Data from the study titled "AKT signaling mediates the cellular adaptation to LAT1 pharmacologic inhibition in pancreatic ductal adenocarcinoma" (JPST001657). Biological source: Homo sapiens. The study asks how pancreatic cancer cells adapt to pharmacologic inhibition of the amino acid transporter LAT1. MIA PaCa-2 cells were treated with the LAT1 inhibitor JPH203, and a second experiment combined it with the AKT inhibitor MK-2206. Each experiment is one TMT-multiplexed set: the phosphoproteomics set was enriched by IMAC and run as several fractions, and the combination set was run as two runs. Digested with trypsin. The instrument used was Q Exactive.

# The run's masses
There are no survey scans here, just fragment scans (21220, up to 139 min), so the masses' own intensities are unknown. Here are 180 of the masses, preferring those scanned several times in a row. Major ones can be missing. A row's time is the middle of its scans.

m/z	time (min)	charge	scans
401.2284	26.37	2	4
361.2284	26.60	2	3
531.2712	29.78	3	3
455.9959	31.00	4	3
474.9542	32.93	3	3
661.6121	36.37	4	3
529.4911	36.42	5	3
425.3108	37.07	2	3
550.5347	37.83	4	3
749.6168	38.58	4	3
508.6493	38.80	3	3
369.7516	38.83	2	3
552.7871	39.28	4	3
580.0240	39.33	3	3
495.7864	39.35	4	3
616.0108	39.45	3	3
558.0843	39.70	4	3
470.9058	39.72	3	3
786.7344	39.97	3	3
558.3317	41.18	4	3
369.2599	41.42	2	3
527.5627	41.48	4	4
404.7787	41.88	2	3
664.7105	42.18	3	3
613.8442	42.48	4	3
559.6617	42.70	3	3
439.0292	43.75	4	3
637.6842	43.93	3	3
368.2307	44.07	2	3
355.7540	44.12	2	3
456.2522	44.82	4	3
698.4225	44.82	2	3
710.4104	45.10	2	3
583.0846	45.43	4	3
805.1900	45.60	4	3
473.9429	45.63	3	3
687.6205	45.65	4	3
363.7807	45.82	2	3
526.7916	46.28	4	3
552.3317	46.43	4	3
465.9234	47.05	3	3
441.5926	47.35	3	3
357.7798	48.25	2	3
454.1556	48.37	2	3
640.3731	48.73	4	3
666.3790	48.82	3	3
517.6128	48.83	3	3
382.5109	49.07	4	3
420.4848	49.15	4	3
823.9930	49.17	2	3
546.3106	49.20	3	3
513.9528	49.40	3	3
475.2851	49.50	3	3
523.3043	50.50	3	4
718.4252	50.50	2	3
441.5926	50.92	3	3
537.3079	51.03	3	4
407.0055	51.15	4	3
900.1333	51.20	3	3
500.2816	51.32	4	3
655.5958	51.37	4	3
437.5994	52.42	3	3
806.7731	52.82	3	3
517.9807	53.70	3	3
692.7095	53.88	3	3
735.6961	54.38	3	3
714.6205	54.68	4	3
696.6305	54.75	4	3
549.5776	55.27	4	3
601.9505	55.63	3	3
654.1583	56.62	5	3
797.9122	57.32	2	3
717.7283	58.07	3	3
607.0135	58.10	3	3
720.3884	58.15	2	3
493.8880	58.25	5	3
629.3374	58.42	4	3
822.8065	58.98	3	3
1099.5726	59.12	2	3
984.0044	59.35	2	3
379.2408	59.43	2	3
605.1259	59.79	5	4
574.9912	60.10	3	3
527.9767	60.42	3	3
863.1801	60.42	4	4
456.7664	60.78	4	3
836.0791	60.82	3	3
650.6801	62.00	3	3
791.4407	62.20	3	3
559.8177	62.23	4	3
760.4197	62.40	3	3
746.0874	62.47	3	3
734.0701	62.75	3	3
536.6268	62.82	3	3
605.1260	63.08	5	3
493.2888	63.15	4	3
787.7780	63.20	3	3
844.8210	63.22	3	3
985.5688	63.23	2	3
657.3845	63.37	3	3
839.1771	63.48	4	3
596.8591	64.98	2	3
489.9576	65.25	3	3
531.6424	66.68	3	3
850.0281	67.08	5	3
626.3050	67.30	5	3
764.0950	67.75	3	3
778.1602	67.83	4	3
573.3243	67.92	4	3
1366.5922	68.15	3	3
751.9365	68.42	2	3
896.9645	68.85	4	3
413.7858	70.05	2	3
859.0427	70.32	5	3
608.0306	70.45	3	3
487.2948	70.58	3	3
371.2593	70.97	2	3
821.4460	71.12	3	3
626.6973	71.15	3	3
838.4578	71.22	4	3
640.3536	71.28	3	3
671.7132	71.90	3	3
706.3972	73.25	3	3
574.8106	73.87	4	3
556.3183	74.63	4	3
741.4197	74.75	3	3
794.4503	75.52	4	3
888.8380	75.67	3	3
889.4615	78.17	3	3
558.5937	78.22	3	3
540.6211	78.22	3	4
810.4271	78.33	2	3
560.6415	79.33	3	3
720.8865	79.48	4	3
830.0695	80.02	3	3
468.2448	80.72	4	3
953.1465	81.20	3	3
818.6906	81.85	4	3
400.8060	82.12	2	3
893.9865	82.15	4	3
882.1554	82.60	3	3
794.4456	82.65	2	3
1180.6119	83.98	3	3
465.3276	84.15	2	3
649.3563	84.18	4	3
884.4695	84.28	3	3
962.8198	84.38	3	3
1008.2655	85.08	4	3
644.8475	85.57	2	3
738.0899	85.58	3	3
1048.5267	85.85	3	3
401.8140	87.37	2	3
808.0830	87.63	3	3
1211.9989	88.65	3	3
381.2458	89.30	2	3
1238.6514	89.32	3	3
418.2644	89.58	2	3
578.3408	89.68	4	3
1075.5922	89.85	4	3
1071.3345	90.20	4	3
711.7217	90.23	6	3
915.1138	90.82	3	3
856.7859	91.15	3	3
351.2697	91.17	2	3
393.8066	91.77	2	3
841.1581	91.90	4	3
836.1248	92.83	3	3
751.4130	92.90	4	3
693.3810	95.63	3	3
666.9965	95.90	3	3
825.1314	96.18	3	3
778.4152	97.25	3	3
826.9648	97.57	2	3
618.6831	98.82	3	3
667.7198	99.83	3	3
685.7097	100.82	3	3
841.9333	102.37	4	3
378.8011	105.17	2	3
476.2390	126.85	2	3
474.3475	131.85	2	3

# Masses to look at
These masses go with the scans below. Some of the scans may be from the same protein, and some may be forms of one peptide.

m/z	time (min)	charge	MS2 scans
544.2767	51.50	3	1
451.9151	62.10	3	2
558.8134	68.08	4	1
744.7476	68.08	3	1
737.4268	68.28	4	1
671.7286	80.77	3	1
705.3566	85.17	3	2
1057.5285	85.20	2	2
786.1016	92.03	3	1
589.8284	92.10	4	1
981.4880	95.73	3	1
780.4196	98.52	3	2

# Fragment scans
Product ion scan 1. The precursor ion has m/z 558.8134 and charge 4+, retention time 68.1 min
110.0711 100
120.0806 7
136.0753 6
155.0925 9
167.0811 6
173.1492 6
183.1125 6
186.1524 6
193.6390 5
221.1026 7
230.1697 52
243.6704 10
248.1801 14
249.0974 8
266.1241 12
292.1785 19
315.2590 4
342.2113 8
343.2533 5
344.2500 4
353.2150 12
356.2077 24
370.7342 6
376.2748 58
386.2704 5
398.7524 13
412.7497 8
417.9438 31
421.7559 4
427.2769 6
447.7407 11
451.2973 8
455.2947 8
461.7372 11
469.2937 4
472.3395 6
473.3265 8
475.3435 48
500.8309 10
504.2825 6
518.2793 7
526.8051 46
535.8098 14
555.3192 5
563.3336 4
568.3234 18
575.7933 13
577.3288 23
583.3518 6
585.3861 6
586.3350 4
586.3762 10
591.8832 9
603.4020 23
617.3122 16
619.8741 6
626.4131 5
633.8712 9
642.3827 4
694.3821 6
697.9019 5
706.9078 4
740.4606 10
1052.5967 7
Marked peaks:
- y_1, 376.2748
- y_2, 475.3435
- y_3, 603.4020
- y_4, 740.4606
- y_4^2+, 370.7342
- b_1, 386.2704
- b_1^2+, 193.6390
- b_5^2+, 461.7372
- b_6^2+, 518.2793
- b_7^2+, 575.7933
- y_3-17, 586.3762
- b_3-98, 583.3518
- b_3-98^2+, 292.1785
- b_4-98^2+, 356.2077
- b_5-98^2+, 412.7497
- b_6-98^2+, 469.2937
- b_7-98, 1052.5967
- b_7-98^2+, 526.8051
- b_8-98^2+, 577.3288
- b_8-18^2+, 617.3122
- b_9-98^2+, 633.8712
- b_10-98^2+, 697.9019
- internal QH, 266.1241
- H immonium, 110.0711
- tag ion, 230.1697
Leading candidate: [TMT6plex]-RQS[Phospho]QLIDTLQHQVK[TMT6plex]
P(correct): 99%
Protein: Uveal autoantigen with coiled-coil domains and ankyrin repeats (UACA, Q9BZF9)

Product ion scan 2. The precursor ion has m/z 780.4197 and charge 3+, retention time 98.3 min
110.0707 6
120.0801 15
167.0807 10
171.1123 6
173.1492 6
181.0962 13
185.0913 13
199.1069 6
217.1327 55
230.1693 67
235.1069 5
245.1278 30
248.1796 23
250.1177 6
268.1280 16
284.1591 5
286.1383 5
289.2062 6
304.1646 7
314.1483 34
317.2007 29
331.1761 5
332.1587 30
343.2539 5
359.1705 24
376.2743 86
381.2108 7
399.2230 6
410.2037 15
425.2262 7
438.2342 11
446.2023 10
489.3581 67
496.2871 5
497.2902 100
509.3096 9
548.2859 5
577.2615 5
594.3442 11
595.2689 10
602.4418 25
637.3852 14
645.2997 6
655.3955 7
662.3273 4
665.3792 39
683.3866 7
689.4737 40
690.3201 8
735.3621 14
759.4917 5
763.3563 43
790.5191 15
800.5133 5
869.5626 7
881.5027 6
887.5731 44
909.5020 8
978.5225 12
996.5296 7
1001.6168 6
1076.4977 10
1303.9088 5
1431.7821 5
Marked peaks:
- y_1, 376.2743
- y_2, 489.3581
- y_3, 602.4418
- y_4, 689.4737
- y_5, 790.5191
- y_6, 887.5731
- y_7, 1001.6168
- b_1, 317.2007
- b_3, 595.2689
- b_5, 763.3563
- y_6-18, 869.5626
- b_3-98, 497.2902
- b_3-18, 577.2615
- b_4-98, 594.3442
- b_5-98, 665.3792
- b_7-98, 909.5020
- b_8-98, 996.5296
- b_8-18, 1076.4977
- a_1, 289.2062
- a_5, 735.3621
- internal SP-18, 167.0807
- internal PT-28, 171.1123
- internal PT-18, 181.0962
- internal SP, 185.0913
- internal PT, 199.1069
- internal PF-28, 217.1327
- internal FS, 235.1069
- internal PF, 245.1278
- internal PTS-18, 268.1280
- internal PTS, 286.1383
- internal PFS-18, 314.1483
- internal PFS, 332.1587
- internal PFN, 359.1705
- internal PTSL, 399.2230
- internal SPFN, 446.2023
- internal PFSPFN, 690.3201
- F immonium, 120.0801
- tag ion, 230.1693
Leading candidate: [TMT6plex]-SPT[Phospho]PAPFSPFNPTSLIK[TMT6plex]
P(correct): 98%
Protein: ETS-related transcription factor Elf-4 (ELF4, Q99607)

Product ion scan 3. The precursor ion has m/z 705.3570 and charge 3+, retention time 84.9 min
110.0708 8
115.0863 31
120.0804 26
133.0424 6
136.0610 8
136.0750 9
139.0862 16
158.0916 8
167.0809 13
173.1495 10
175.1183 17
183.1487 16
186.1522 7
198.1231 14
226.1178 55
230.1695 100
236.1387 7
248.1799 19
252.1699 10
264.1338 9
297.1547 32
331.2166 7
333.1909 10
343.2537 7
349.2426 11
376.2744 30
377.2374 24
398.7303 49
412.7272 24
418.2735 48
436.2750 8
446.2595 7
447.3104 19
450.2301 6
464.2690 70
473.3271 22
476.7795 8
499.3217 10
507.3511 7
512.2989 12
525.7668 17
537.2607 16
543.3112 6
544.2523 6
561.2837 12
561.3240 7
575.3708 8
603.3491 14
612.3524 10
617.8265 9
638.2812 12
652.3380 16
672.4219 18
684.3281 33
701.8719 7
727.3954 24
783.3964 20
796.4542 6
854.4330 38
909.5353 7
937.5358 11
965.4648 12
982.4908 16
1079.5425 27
Marked peaks:
- y_1, 175.1183
- y_4, 450.2301
- y_5, 537.2607
- y_6, 684.3281
- y_7, 783.3964
- y_8, 854.4330
- y_9, 982.4908
- y_10, 1079.5425
- b_1, 377.2374
- b_2, 464.2690
- b_3, 561.3240
- y_1-17, 158.0916
- y_9-17, 965.4648
- b_2-18, 446.2595
- b_3-18, 543.3112
- b_5-98, 727.3954
- b_7-98, 937.5358
- a_1, 349.2426
- a_2, 436.2750
- internal PQA, 297.1547
- F immonium, 120.0804
- tag ion, 230.1695
Leading candidate: [TMT6plex]-FSPPS[Phospho]PLPQAVFSTSSR
P(correct): 99%
Protein: Transcriptional enhancer factor TEF-5 (TEAD3, Q99594)

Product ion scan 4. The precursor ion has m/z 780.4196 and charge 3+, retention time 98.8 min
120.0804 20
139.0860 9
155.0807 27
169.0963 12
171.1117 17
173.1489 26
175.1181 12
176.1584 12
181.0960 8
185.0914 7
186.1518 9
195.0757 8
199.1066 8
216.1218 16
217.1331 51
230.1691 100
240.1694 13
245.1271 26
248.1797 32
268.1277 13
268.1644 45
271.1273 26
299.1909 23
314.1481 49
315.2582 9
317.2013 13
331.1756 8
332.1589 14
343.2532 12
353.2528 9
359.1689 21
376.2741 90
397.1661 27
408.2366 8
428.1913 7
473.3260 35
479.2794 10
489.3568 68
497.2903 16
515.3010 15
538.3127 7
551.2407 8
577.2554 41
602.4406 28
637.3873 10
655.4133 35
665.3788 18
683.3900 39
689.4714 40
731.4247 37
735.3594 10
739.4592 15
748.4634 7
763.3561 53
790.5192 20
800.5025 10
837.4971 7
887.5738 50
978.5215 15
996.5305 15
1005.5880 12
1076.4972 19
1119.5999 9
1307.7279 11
Marked peaks:
- y_1, 376.2741
- y_2, 489.3568
- y_3, 602.4406
- y_4, 689.4714
- y_5, 790.5192
- y_6, 887.5738
- b_1, 317.2013
- b_3, 515.3010
- b_5, 683.3900
- b_3-18, 497.2903
- b_5-18, 665.3788
- b_8-98, 996.5305
- b_8-18, 1076.4972
- internal PFN, 359.1689
- F immonium, 120.0804
- tag ion, 230.1691
Leading candidate: [TMT6plex]-SPTPAPFS[Phospho]PFNPTSLIK[TMT6plex]
P(correct): 50%
Not ruled out: [TMT6plex]-S[Phospho]PTPAPFSPFNPTSLIK[TMT6plex] (confidence 40%); [TMT6plex]-SPT[Phospho]PAPFSPFNPTSLIK[TMT6plex] (confidence 10%)
The fragments leave the site open.
Protein: ETS-related transcription factor Elf-4 (ELF4, Q99607)

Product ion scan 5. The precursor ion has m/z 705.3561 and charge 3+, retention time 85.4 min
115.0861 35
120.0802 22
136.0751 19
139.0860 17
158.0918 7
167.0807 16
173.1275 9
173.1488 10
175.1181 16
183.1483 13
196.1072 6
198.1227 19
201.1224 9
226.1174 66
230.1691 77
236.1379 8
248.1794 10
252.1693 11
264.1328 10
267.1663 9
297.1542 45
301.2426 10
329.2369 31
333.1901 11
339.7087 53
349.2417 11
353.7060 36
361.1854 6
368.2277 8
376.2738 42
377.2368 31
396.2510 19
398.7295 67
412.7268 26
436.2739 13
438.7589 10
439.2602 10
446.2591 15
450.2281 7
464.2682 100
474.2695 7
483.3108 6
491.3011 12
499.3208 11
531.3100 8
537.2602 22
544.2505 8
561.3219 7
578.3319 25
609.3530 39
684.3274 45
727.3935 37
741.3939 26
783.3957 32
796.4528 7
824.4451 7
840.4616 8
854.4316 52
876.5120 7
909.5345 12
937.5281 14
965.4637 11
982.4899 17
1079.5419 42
Same precursor as scan 3. Shared peaks include scan 3's y_1, y_4, y_5, y_6, y_7, y_8, y_9 and y_10.
Marked peaks:
- y_1, 175.1181
- y_4, 450.2281
- y_5, 537.2602
- y_6, 684.3274
- y_7, 783.3957
- y_8, 854.4316
- y_9, 982.4899
- y_10, 1079.5419
- b_1, 377.2368
- b_2, 464.2682
- b_3, 561.3219
- y_1-17, 158.0918
- y_9-17, 965.4637
- b_2-18, 446.2591
- b_5-98, 727.3935
- b_6-98, 824.4451
- b_7-98, 937.5281
- a_1, 349.2417
- a_2, 436.2739
- internal PQA, 297.1542
- F immonium, 120.0802
- tag ion, 230.1691
Leading candidate: [TMT6plex]-FSPPS[Phospho]PLPQAVFSTSSR
P(correct): 99%
Protein: Transcriptional enhancer factor TEF-5 (TEAD3, Q99594)

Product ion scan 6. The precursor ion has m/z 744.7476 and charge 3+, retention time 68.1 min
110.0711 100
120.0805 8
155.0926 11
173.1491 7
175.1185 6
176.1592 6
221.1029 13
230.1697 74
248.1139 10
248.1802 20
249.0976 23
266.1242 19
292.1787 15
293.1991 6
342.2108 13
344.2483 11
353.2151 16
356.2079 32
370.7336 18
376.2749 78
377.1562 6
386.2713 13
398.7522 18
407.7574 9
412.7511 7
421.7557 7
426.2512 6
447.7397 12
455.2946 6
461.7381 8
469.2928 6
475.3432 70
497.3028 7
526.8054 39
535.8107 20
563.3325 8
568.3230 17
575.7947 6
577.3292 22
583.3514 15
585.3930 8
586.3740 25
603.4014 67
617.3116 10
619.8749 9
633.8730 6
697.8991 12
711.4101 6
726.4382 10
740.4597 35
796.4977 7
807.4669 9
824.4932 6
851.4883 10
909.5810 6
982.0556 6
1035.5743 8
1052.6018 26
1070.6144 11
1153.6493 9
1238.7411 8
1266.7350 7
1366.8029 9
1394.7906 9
Same neutral mass as scan 1, in a different charge state and at about the same time. Recurring here: scan 1's b_1, b_5^2+, b_7^2+, y_1, y_2, y_3, y_4 and y_4^2+.
Marked peaks:
- y_1, 376.2749
- y_2, 475.3432
- y_3, 603.4014
- y_4, 740.4597
- y_4^2+, 370.7336
- b_1, 386.2713
- b_5^2+, 461.7381
- b_7^2+, 575.7947
- y_3-18, 585.3930
- y_3-17, 586.3740
- y_5-17, 851.4883
- y_5-17^2+, 426.2512
- b_2-17, 497.3028
- b_3-98, 583.3514
- b_3-98^2+, 292.1787
- b_4-98, 711.4101
- b_4-98^2+, 356.2079
- b_5-98, 824.4932
- b_5-98^2+, 412.7511
- b_6-98^2+, 469.2928
- b_7-98, 1052.6018
- b_7-98^2+, 526.8054
- b_8-98, 1153.6493
- b_8-98^2+, 577.3292
- b_8-18^2+, 617.3116
- b_9-98, 1266.7350
- b_9-98^2+, 633.8730
- b_10-98, 1394.7906
- b_10-98^2+, 697.8991
- internal QH, 266.1242
- H immonium, 110.0711
- tag ion, 230.1697
Leading candidate: [TMT6plex]-RQS[Phospho]QLIDTLQHQVK[TMT6plex]
P(correct): 99%
Protein: Uveal autoantigen with coiled-coil domains and ankyrin repeats (UACA, Q9BZF9)

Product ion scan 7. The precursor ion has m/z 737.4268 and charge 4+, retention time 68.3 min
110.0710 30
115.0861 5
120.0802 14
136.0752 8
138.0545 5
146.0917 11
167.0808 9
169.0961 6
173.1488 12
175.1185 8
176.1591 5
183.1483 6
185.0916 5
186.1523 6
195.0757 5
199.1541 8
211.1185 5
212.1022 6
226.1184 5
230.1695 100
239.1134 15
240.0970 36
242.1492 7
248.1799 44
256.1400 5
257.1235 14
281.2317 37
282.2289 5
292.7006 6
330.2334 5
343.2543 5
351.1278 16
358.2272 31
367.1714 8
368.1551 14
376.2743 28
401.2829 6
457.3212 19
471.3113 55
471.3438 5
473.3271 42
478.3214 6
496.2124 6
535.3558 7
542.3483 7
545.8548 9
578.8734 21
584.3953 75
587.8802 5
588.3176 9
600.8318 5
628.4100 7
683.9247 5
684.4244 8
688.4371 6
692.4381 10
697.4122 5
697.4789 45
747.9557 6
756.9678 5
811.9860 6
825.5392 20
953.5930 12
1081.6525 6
Marked peaks:
- y_1, 376.2743
- y_2, 473.3271
- b_1, 358.2272
- b_2, 471.3113
- b_3, 584.3953
- b_4, 697.4789
- b_5, 825.5392
- b_6, 953.5930
- b_7, 1081.6525
- y_3-98, 542.3483
- y_6-98^2+, 535.3558
- y_7-98^2+, 578.8734
- y_8-98^2+, 628.4100
- y_9-98^2+, 692.4381
- a_1, 330.2334
- tag ion, 230.1695
Leading candidate: [TMT6plex]-QLLLQQQQQQQVSGLK[TMT6plex]S[Phospho]PK[TMT6plex]
P(correct): 95%
Protein: Forkhead box protein P1 (FOXP1, Q9H334)

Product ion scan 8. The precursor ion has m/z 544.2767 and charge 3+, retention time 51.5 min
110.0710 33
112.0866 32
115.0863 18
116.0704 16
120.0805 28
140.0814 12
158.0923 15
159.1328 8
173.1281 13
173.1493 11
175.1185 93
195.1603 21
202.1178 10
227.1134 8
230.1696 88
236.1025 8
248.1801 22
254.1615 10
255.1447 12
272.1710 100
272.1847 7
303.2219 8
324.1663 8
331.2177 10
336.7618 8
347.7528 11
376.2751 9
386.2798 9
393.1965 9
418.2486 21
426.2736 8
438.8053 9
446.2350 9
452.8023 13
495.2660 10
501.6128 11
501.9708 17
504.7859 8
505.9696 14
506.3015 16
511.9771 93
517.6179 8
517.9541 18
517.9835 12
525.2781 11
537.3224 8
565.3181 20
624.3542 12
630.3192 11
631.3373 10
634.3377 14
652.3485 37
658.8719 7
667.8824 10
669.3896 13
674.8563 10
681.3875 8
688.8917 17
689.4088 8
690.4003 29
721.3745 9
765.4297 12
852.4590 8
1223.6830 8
Marked peaks:
- y_1, 175.1185
- y_2, 272.1710
- b_1, 331.2177
- b_2, 418.2486
- b_3, 565.3181
- b_4, 652.3485
- b_5, 765.4297
- b_6, 852.4590
- b_7^2+, 504.7859
- y_1-17, 158.0923
- y_2-18, 254.1615
- y_2-17, 255.1447
- y_5-98, 525.2781
- b_4-18, 634.3377
- b_10-98^2+, 631.3373
- a_1, 303.2219
- a_3, 537.3224
- a_4, 624.3542
- R-17 immonium, 112.0866
- F immonium, 120.0805
- tag ion, 230.1696
Leading candidate: [TMT6plex]-TSFSLSRPSS[Phospho]PR
P(correct): 95%
Protein: RNA exonuclease 1 homolog (REXO1, Q8N1G1)

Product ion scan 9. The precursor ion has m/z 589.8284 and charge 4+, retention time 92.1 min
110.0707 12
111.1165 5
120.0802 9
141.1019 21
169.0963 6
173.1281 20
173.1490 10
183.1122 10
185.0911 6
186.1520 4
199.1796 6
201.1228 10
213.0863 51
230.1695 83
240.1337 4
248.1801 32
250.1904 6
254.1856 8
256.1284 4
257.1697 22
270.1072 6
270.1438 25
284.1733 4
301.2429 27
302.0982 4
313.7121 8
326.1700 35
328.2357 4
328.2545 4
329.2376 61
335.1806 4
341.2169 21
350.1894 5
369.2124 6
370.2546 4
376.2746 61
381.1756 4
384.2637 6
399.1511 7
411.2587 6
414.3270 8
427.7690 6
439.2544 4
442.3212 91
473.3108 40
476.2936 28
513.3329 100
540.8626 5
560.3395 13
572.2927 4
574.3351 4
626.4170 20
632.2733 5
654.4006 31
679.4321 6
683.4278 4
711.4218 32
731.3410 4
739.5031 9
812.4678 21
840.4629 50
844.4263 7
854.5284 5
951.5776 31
Marked peaks:
- y_1, 376.2746
- y_2, 513.3329
- y_2^2+, 257.1697
- y_3, 626.4170
- y_3^2+, 313.7121
- y_4, 739.5031
- y_4^2+, 370.2546
- y_5, 854.5284
- y_5^2+, 427.7690
- y_6, 951.5776
- y_6^2+, 476.2936
- b_1, 329.2376
- b_2, 442.3212
- b_4, 654.4006
- b_5, 711.4218
- b_6, 840.4629
- y_8-18^2+, 560.3395
- a_1, 301.2429
- a_2, 414.3270
- a_5, 683.4278
- a_6, 812.4678
- internal LS-28, 173.1281
- internal LS-18, 183.1122
- internal PN[Deamidated]-28, 185.0911
- internal LS, 201.1228
- internal PN[Deamidated], 213.0863
- internal PN[Deamidated]G, 270.1072
- internal N[Deamidated]GE, 302.0982
- internal LPN[Deamidated], 326.1700
- internal PN[Deamidated]GE, 399.1511
- internal PDLI, 439.2544
- H immonium, 110.0707
- tag ion, 230.1695
Leading candidate: [TMT6plex]-VLPN[Deamidated]GEVS[Phospho]LSVPDLIHK[TMT6plex]
P(correct): 90%
Protein: Uncharacterized protein C1orf226 (C1orf226, A1L170)

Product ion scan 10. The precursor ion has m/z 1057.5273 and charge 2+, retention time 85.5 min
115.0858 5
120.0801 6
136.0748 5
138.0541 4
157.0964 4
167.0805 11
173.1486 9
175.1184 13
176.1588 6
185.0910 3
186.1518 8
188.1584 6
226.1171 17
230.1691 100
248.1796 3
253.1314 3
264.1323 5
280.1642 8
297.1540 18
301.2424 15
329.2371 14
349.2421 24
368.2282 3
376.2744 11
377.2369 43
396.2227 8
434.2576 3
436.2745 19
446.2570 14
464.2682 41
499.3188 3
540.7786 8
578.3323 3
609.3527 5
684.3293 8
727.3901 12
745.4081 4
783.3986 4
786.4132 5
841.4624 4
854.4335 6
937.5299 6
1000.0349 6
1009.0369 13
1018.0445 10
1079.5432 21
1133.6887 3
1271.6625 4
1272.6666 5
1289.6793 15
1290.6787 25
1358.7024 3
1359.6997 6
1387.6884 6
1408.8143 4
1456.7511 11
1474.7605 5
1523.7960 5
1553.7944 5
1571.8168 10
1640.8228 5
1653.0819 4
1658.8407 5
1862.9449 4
The same neutral mass as scan 5, in a different charge state and at about the same time. Shared peaks include scan 5's b_1, b_2, y_1, y_6, y_7, y_8 and y_10.
Marked peaks:
- y_1, 175.1184
- y_6, 684.3293
- y_7, 783.3986
- y_8, 854.4335
- y_10, 1079.5432
- y_12, 1289.6793
- b_1, 377.2369
- b_2, 464.2682
- y_12-18, 1271.6625
- y_13-98, 1358.7024
- b_2-18, 446.2570
- b_5-98, 727.3901
- b_7-98, 937.5299
- a_1, 349.2421
- a_2, 436.2745
- internal PQA, 297.1540
- internal PQAV, 396.2227
- F immonium, 120.0801
- tag ion, 230.1691
- y_12-18 isotope, 1272.6666
Leading candidate: [TMT6plex]-FSPPS[Phospho]PLPQAVFSTSSR
P(correct): 98%
Protein: Transcriptional enhancer factor TEF-5 (TEAD3, Q99594)

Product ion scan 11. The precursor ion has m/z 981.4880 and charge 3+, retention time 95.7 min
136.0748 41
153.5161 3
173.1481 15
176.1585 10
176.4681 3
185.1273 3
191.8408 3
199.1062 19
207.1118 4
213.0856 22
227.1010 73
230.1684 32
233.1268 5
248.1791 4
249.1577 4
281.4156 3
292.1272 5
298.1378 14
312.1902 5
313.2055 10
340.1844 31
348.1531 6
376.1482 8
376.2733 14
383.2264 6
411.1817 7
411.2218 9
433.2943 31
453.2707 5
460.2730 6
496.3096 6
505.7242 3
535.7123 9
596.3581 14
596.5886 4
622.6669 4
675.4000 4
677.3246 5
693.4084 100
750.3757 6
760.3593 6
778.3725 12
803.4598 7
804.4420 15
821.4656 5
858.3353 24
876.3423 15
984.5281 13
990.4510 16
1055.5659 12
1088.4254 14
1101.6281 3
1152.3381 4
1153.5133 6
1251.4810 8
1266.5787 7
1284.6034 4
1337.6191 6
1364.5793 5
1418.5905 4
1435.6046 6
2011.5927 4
Marked peaks:
- y_1, 376.2733
- y_2, 433.2943
- y_3, 596.3581
- y_4, 693.4084
- y_5, 821.4656
- y_6, 984.5281
- y_7, 1055.5659
- b_1, 411.1817
- b_5, 876.3423
- b_7, 1088.4254
- b_8, 1251.4810
- b_9, 1364.5793
- b_10, 1435.6046
- y_4-18, 675.4000
- y_5-17, 804.4420
- b_2-98, 460.2730
- b_4-98, 677.3246
- b_5-98, 778.3725
- b_5-18, 858.3353
- b_7-98, 990.4510
- b_8-98, 1153.5133
- b_10-98, 1337.6191
- internal IA, 185.1273
- internal TP, 199.1062
- internal PD, 213.0856
- internal PE, 227.1010
- internal YQ, 292.1272
- internal APE, 298.1378
- internal PEI, 340.1844
- internal PDY, 376.1482
- internal IAPE, 411.2218
- internal PEII, 453.2707
- Y immonium, 136.0748
- tag ion, 230.1684
Leading candidate: [TMT6plex]-T[Phospho]FC[Carbamidomethyl]GTPDYIAPEIIAYQPYGK[TMT6plex]
P(correct): 99%
Protein: Protein kinase C alpha type (PRKCA, P17252) (or a close relative)

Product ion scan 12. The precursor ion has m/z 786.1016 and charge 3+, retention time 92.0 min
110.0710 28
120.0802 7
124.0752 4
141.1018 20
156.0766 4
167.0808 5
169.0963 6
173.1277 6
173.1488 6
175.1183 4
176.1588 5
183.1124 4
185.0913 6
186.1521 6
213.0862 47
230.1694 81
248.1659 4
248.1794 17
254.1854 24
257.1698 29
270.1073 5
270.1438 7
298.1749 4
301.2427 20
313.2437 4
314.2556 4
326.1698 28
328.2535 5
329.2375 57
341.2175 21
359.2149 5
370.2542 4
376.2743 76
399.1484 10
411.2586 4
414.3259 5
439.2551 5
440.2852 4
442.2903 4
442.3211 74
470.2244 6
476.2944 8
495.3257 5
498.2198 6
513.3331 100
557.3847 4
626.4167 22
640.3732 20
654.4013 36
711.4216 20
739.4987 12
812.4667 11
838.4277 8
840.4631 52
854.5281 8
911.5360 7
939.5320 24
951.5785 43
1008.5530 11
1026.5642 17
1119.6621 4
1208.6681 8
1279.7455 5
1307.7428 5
Same neutral mass as scan 9, in a different charge state and at about the same time. The peaks in common include scan 9's y_2, y_2^2+, y_3, y_4, y_4^2+, y_5, y_6 and y_6^2+.
Marked peaks:
- y_1, 376.2743
- y_2, 513.3331
- y_2^2+, 257.1698
- y_3, 626.4167
- y_4, 739.4987
- y_4^2+, 370.2542
- y_5, 854.5281
- y_6, 951.5785
- y_6^2+, 476.2944
- b_1, 329.2375
- b_2, 442.3211
- b_4, 654.4013
- b_5, 711.4216
- b_6, 840.4631
- b_7, 939.5320
- y_2-18, 495.3257
- y_8-18, 1119.6621
- b_8-98, 1008.5530
- b_10-98, 1208.6681
- b_11-98, 1307.7428
- a_1, 301.2427
- a_2, 414.3259
- a_6, 812.4667
- a_7, 911.5360
- internal PN[Deamidated]-28, 185.0913
- internal PN[Deamidated], 213.0862
- internal PN[Deamidated]G, 270.1073
- internal LPN[Deamidated], 326.1698
- internal PN[Deamidated]GE, 399.1484
- internal PDLI, 439.2551
- internal PN[Deamidated]GEV, 498.2198
- H immonium, 110.0710
- tag ion, 230.1694
Leading candidate: [TMT6plex]-VLPN[Deamidated]GEVS[Phospho]LSVPDLIHK[TMT6plex]
P(correct): 90%
Protein: Uncharacterized protein C1orf226 (C1orf226, A1L170)

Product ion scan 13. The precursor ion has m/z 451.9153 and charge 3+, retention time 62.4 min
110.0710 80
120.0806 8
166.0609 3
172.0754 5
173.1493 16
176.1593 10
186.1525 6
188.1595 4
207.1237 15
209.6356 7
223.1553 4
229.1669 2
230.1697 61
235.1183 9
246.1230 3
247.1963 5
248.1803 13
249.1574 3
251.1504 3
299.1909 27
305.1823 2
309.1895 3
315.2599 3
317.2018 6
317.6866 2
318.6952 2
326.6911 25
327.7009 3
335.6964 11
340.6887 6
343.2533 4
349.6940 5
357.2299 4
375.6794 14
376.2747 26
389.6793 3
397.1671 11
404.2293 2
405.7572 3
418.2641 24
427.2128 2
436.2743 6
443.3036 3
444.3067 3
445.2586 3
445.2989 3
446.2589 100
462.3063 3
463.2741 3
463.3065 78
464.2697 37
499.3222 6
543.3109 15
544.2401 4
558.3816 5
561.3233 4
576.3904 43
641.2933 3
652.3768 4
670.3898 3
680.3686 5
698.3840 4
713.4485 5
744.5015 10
Marked peaks:
- y_1, 376.2747
- y_2, 463.3065
- y_3, 576.3904
- y_4, 713.4485
- y_4^2+, 357.2299
- y_5^2+, 405.7572
- b_1, 397.1671
- b_2, 544.2401
- b_3, 641.2933
- b_4^2+, 389.6793
- y_2-18, 445.2989
- y_2-18^2+, 223.1553
- y_3-18, 558.3816
- b_2-98, 446.2589
- b_3-98, 543.3109
- b_4-98, 680.3686
- b_4-98^2+, 340.6887
- internal PH-28, 207.1237
- internal PH, 235.1183
- internal HL, 251.1504
- H immonium, 110.0710
- F immonium, 120.0806
- tag ion, 230.1697
Leading candidate: [TMT6plex]-S[Phospho]FPHLSK[TMT6plex]
P(correct): 90%
Not ruled out: [TMT6plex]-S[Phospho]FPHISK[TMT6plex] (confidence 10%)
Mass alone cannot separate the I and L versions.
Protein: Uncharacterized protein C1orf226 (C1orf226, A1L170) (or a close relative)

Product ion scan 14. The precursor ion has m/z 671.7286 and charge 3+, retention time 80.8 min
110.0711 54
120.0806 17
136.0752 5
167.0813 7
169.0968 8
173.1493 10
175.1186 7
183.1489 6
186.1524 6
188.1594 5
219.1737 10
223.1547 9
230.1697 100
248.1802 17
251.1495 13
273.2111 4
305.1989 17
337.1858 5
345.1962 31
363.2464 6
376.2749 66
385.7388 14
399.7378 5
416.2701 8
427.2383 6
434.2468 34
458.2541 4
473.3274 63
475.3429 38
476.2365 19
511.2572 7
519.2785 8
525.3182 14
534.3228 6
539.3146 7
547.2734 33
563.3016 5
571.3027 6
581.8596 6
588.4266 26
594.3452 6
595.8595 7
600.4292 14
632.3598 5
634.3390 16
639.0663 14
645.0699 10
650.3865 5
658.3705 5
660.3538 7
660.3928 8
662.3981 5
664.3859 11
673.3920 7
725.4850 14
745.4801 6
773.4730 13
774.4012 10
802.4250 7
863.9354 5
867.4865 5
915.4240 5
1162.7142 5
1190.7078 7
Marked peaks:
- y_1, 376.2749
- y_2, 475.3429
- y_3, 588.4266
- y_4, 725.4850
- y_4^2+, 363.2464
- b_1, 345.1962
- b_5^2+, 399.7378
- b_3-17, 571.3027
- b_6-98, 867.4865
- b_6-98^2+, 434.2468
- b_8-98^2+, 539.3146
- b_9-98, 1190.7078
- b_9-98^2+, 595.8595
- b_10-98^2+, 664.3859
- precursor-98^3+, 639.0663
- H immonium, 110.0711
- tag ion, 230.1697
Leading candidate: [TMT6plex]-DSRPLS[Phospho]PILHIVK[TMT6plex]
P(correct): 98%
Protein: Protein transport protein Sec24B (SEC24B, O95487)

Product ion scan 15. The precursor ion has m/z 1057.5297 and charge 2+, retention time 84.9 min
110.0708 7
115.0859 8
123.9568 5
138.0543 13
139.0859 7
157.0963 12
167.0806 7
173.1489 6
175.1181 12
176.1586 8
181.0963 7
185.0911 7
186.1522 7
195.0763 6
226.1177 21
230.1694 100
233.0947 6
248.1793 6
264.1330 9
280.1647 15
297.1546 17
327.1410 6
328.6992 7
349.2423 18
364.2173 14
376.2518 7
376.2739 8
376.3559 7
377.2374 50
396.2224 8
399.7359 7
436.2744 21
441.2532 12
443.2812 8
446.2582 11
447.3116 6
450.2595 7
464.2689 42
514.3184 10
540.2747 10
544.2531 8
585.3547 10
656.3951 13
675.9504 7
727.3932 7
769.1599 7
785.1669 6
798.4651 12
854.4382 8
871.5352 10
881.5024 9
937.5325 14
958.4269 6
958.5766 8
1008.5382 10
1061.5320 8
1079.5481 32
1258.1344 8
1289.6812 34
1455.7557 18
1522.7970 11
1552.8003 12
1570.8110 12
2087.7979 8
The same neutral mass as scan 5, at another charge. Shared peaks include that scan's b_1, b_2, y_1, y_8 and y_10.
Marked peaks:
- y_1, 175.1181
- y_8, 854.4382
- y_10, 1079.5481
- y_10^2+, 540.2747
- y_12, 1289.6812
- b_1, 377.2374
- b_2, 464.2689
- y_10-18, 1061.5320
- y_14-98, 1455.7557
- y_15-98, 1552.8003
- b_2-18, 446.2582
- b_5-98, 727.3932
- b_7-98, 937.5325
- a_1, 349.2423
- a_2, 436.2744
- precursor-98^2+, 1008.5382
- internal PQA, 297.1546
- internal PQAV, 396.2224
- tag ion, 230.1694
Leading candidate: [TMT6plex]-FSPPS[Phospho]PLPQAVFSTSSR
P(correct): 90%
Protein: Transcriptional enhancer factor TEF-5 (TEAD3, Q99594)

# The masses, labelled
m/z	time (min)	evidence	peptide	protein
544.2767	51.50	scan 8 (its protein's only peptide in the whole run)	[TMT6plex]-TSFSLSRPSS[Phospho]PR	REXO1 (rests on one peptide)
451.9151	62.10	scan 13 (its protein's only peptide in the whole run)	[TMT6plex]-S[Phospho]FPHLSK[TMT6plex]	C1orf226 (or a close relative) (rests on one peptide)
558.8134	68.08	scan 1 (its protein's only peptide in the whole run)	[TMT6plex]-RQS[Phospho]QLIDTLQHQVK[TMT6plex]	UACA (rests on one peptide)
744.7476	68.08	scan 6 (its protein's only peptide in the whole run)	[TMT6plex]-RQS[Phospho]QLIDTLQHQVK[TMT6plex]	UACA (rests on one peptide)
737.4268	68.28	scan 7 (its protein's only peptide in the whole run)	[TMT6plex]-QLLLQQQQQQQVSGLK[TMT6plex]S[Phospho]PK[TMT6plex]	FOXP1 (rests on one peptide)
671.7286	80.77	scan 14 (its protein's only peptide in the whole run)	[TMT6plex]-DSRPLS[Phospho]PILHIVK[TMT6plex]	SEC24B (rests on one peptide)
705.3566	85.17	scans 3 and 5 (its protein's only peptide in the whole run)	[TMT6plex]-FSPPS[Phospho]PLPQAVFSTSSR	TEAD3 (rests on one peptide)
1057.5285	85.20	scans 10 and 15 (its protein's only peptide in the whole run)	[TMT6plex]-FSPPS[Phospho]PLPQAVFSTSSR	TEAD3 (rests on one peptide)
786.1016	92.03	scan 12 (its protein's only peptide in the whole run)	[TMT6plex]-VLPN[Deamidated]GEVS[Phospho]LSVPDLIHK[TMT6plex]	C1orf226 (rests on one peptide)
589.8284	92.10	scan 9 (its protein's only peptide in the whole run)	[TMT6plex]-VLPN[Deamidated]GEVS[Phospho]LSVPDLIHK[TMT6plex]	C1orf226 (rests on one peptide)
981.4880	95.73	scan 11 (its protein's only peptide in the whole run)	[TMT6plex]-T[Phospho]FC[Carbamidomethyl]GTPDYIAPEIIAYQPYGK[TMT6plex]	PRKCA (or a close relative) (rests on one peptide)
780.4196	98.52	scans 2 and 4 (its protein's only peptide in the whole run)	[TMT6plex]-SPT[Phospho]PAPFSPFNPTSLIK[TMT6plex]	ELF4 (rests on one peptide)

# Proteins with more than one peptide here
- Scans 9, 12 and 13: 2 peptides of Uncharacterized protein C1orf226 (C1orf226, A1L170). These scans cover residues 18-24 and 189-205 of its 272 residues. 1 of the peptides could also come from a close relative.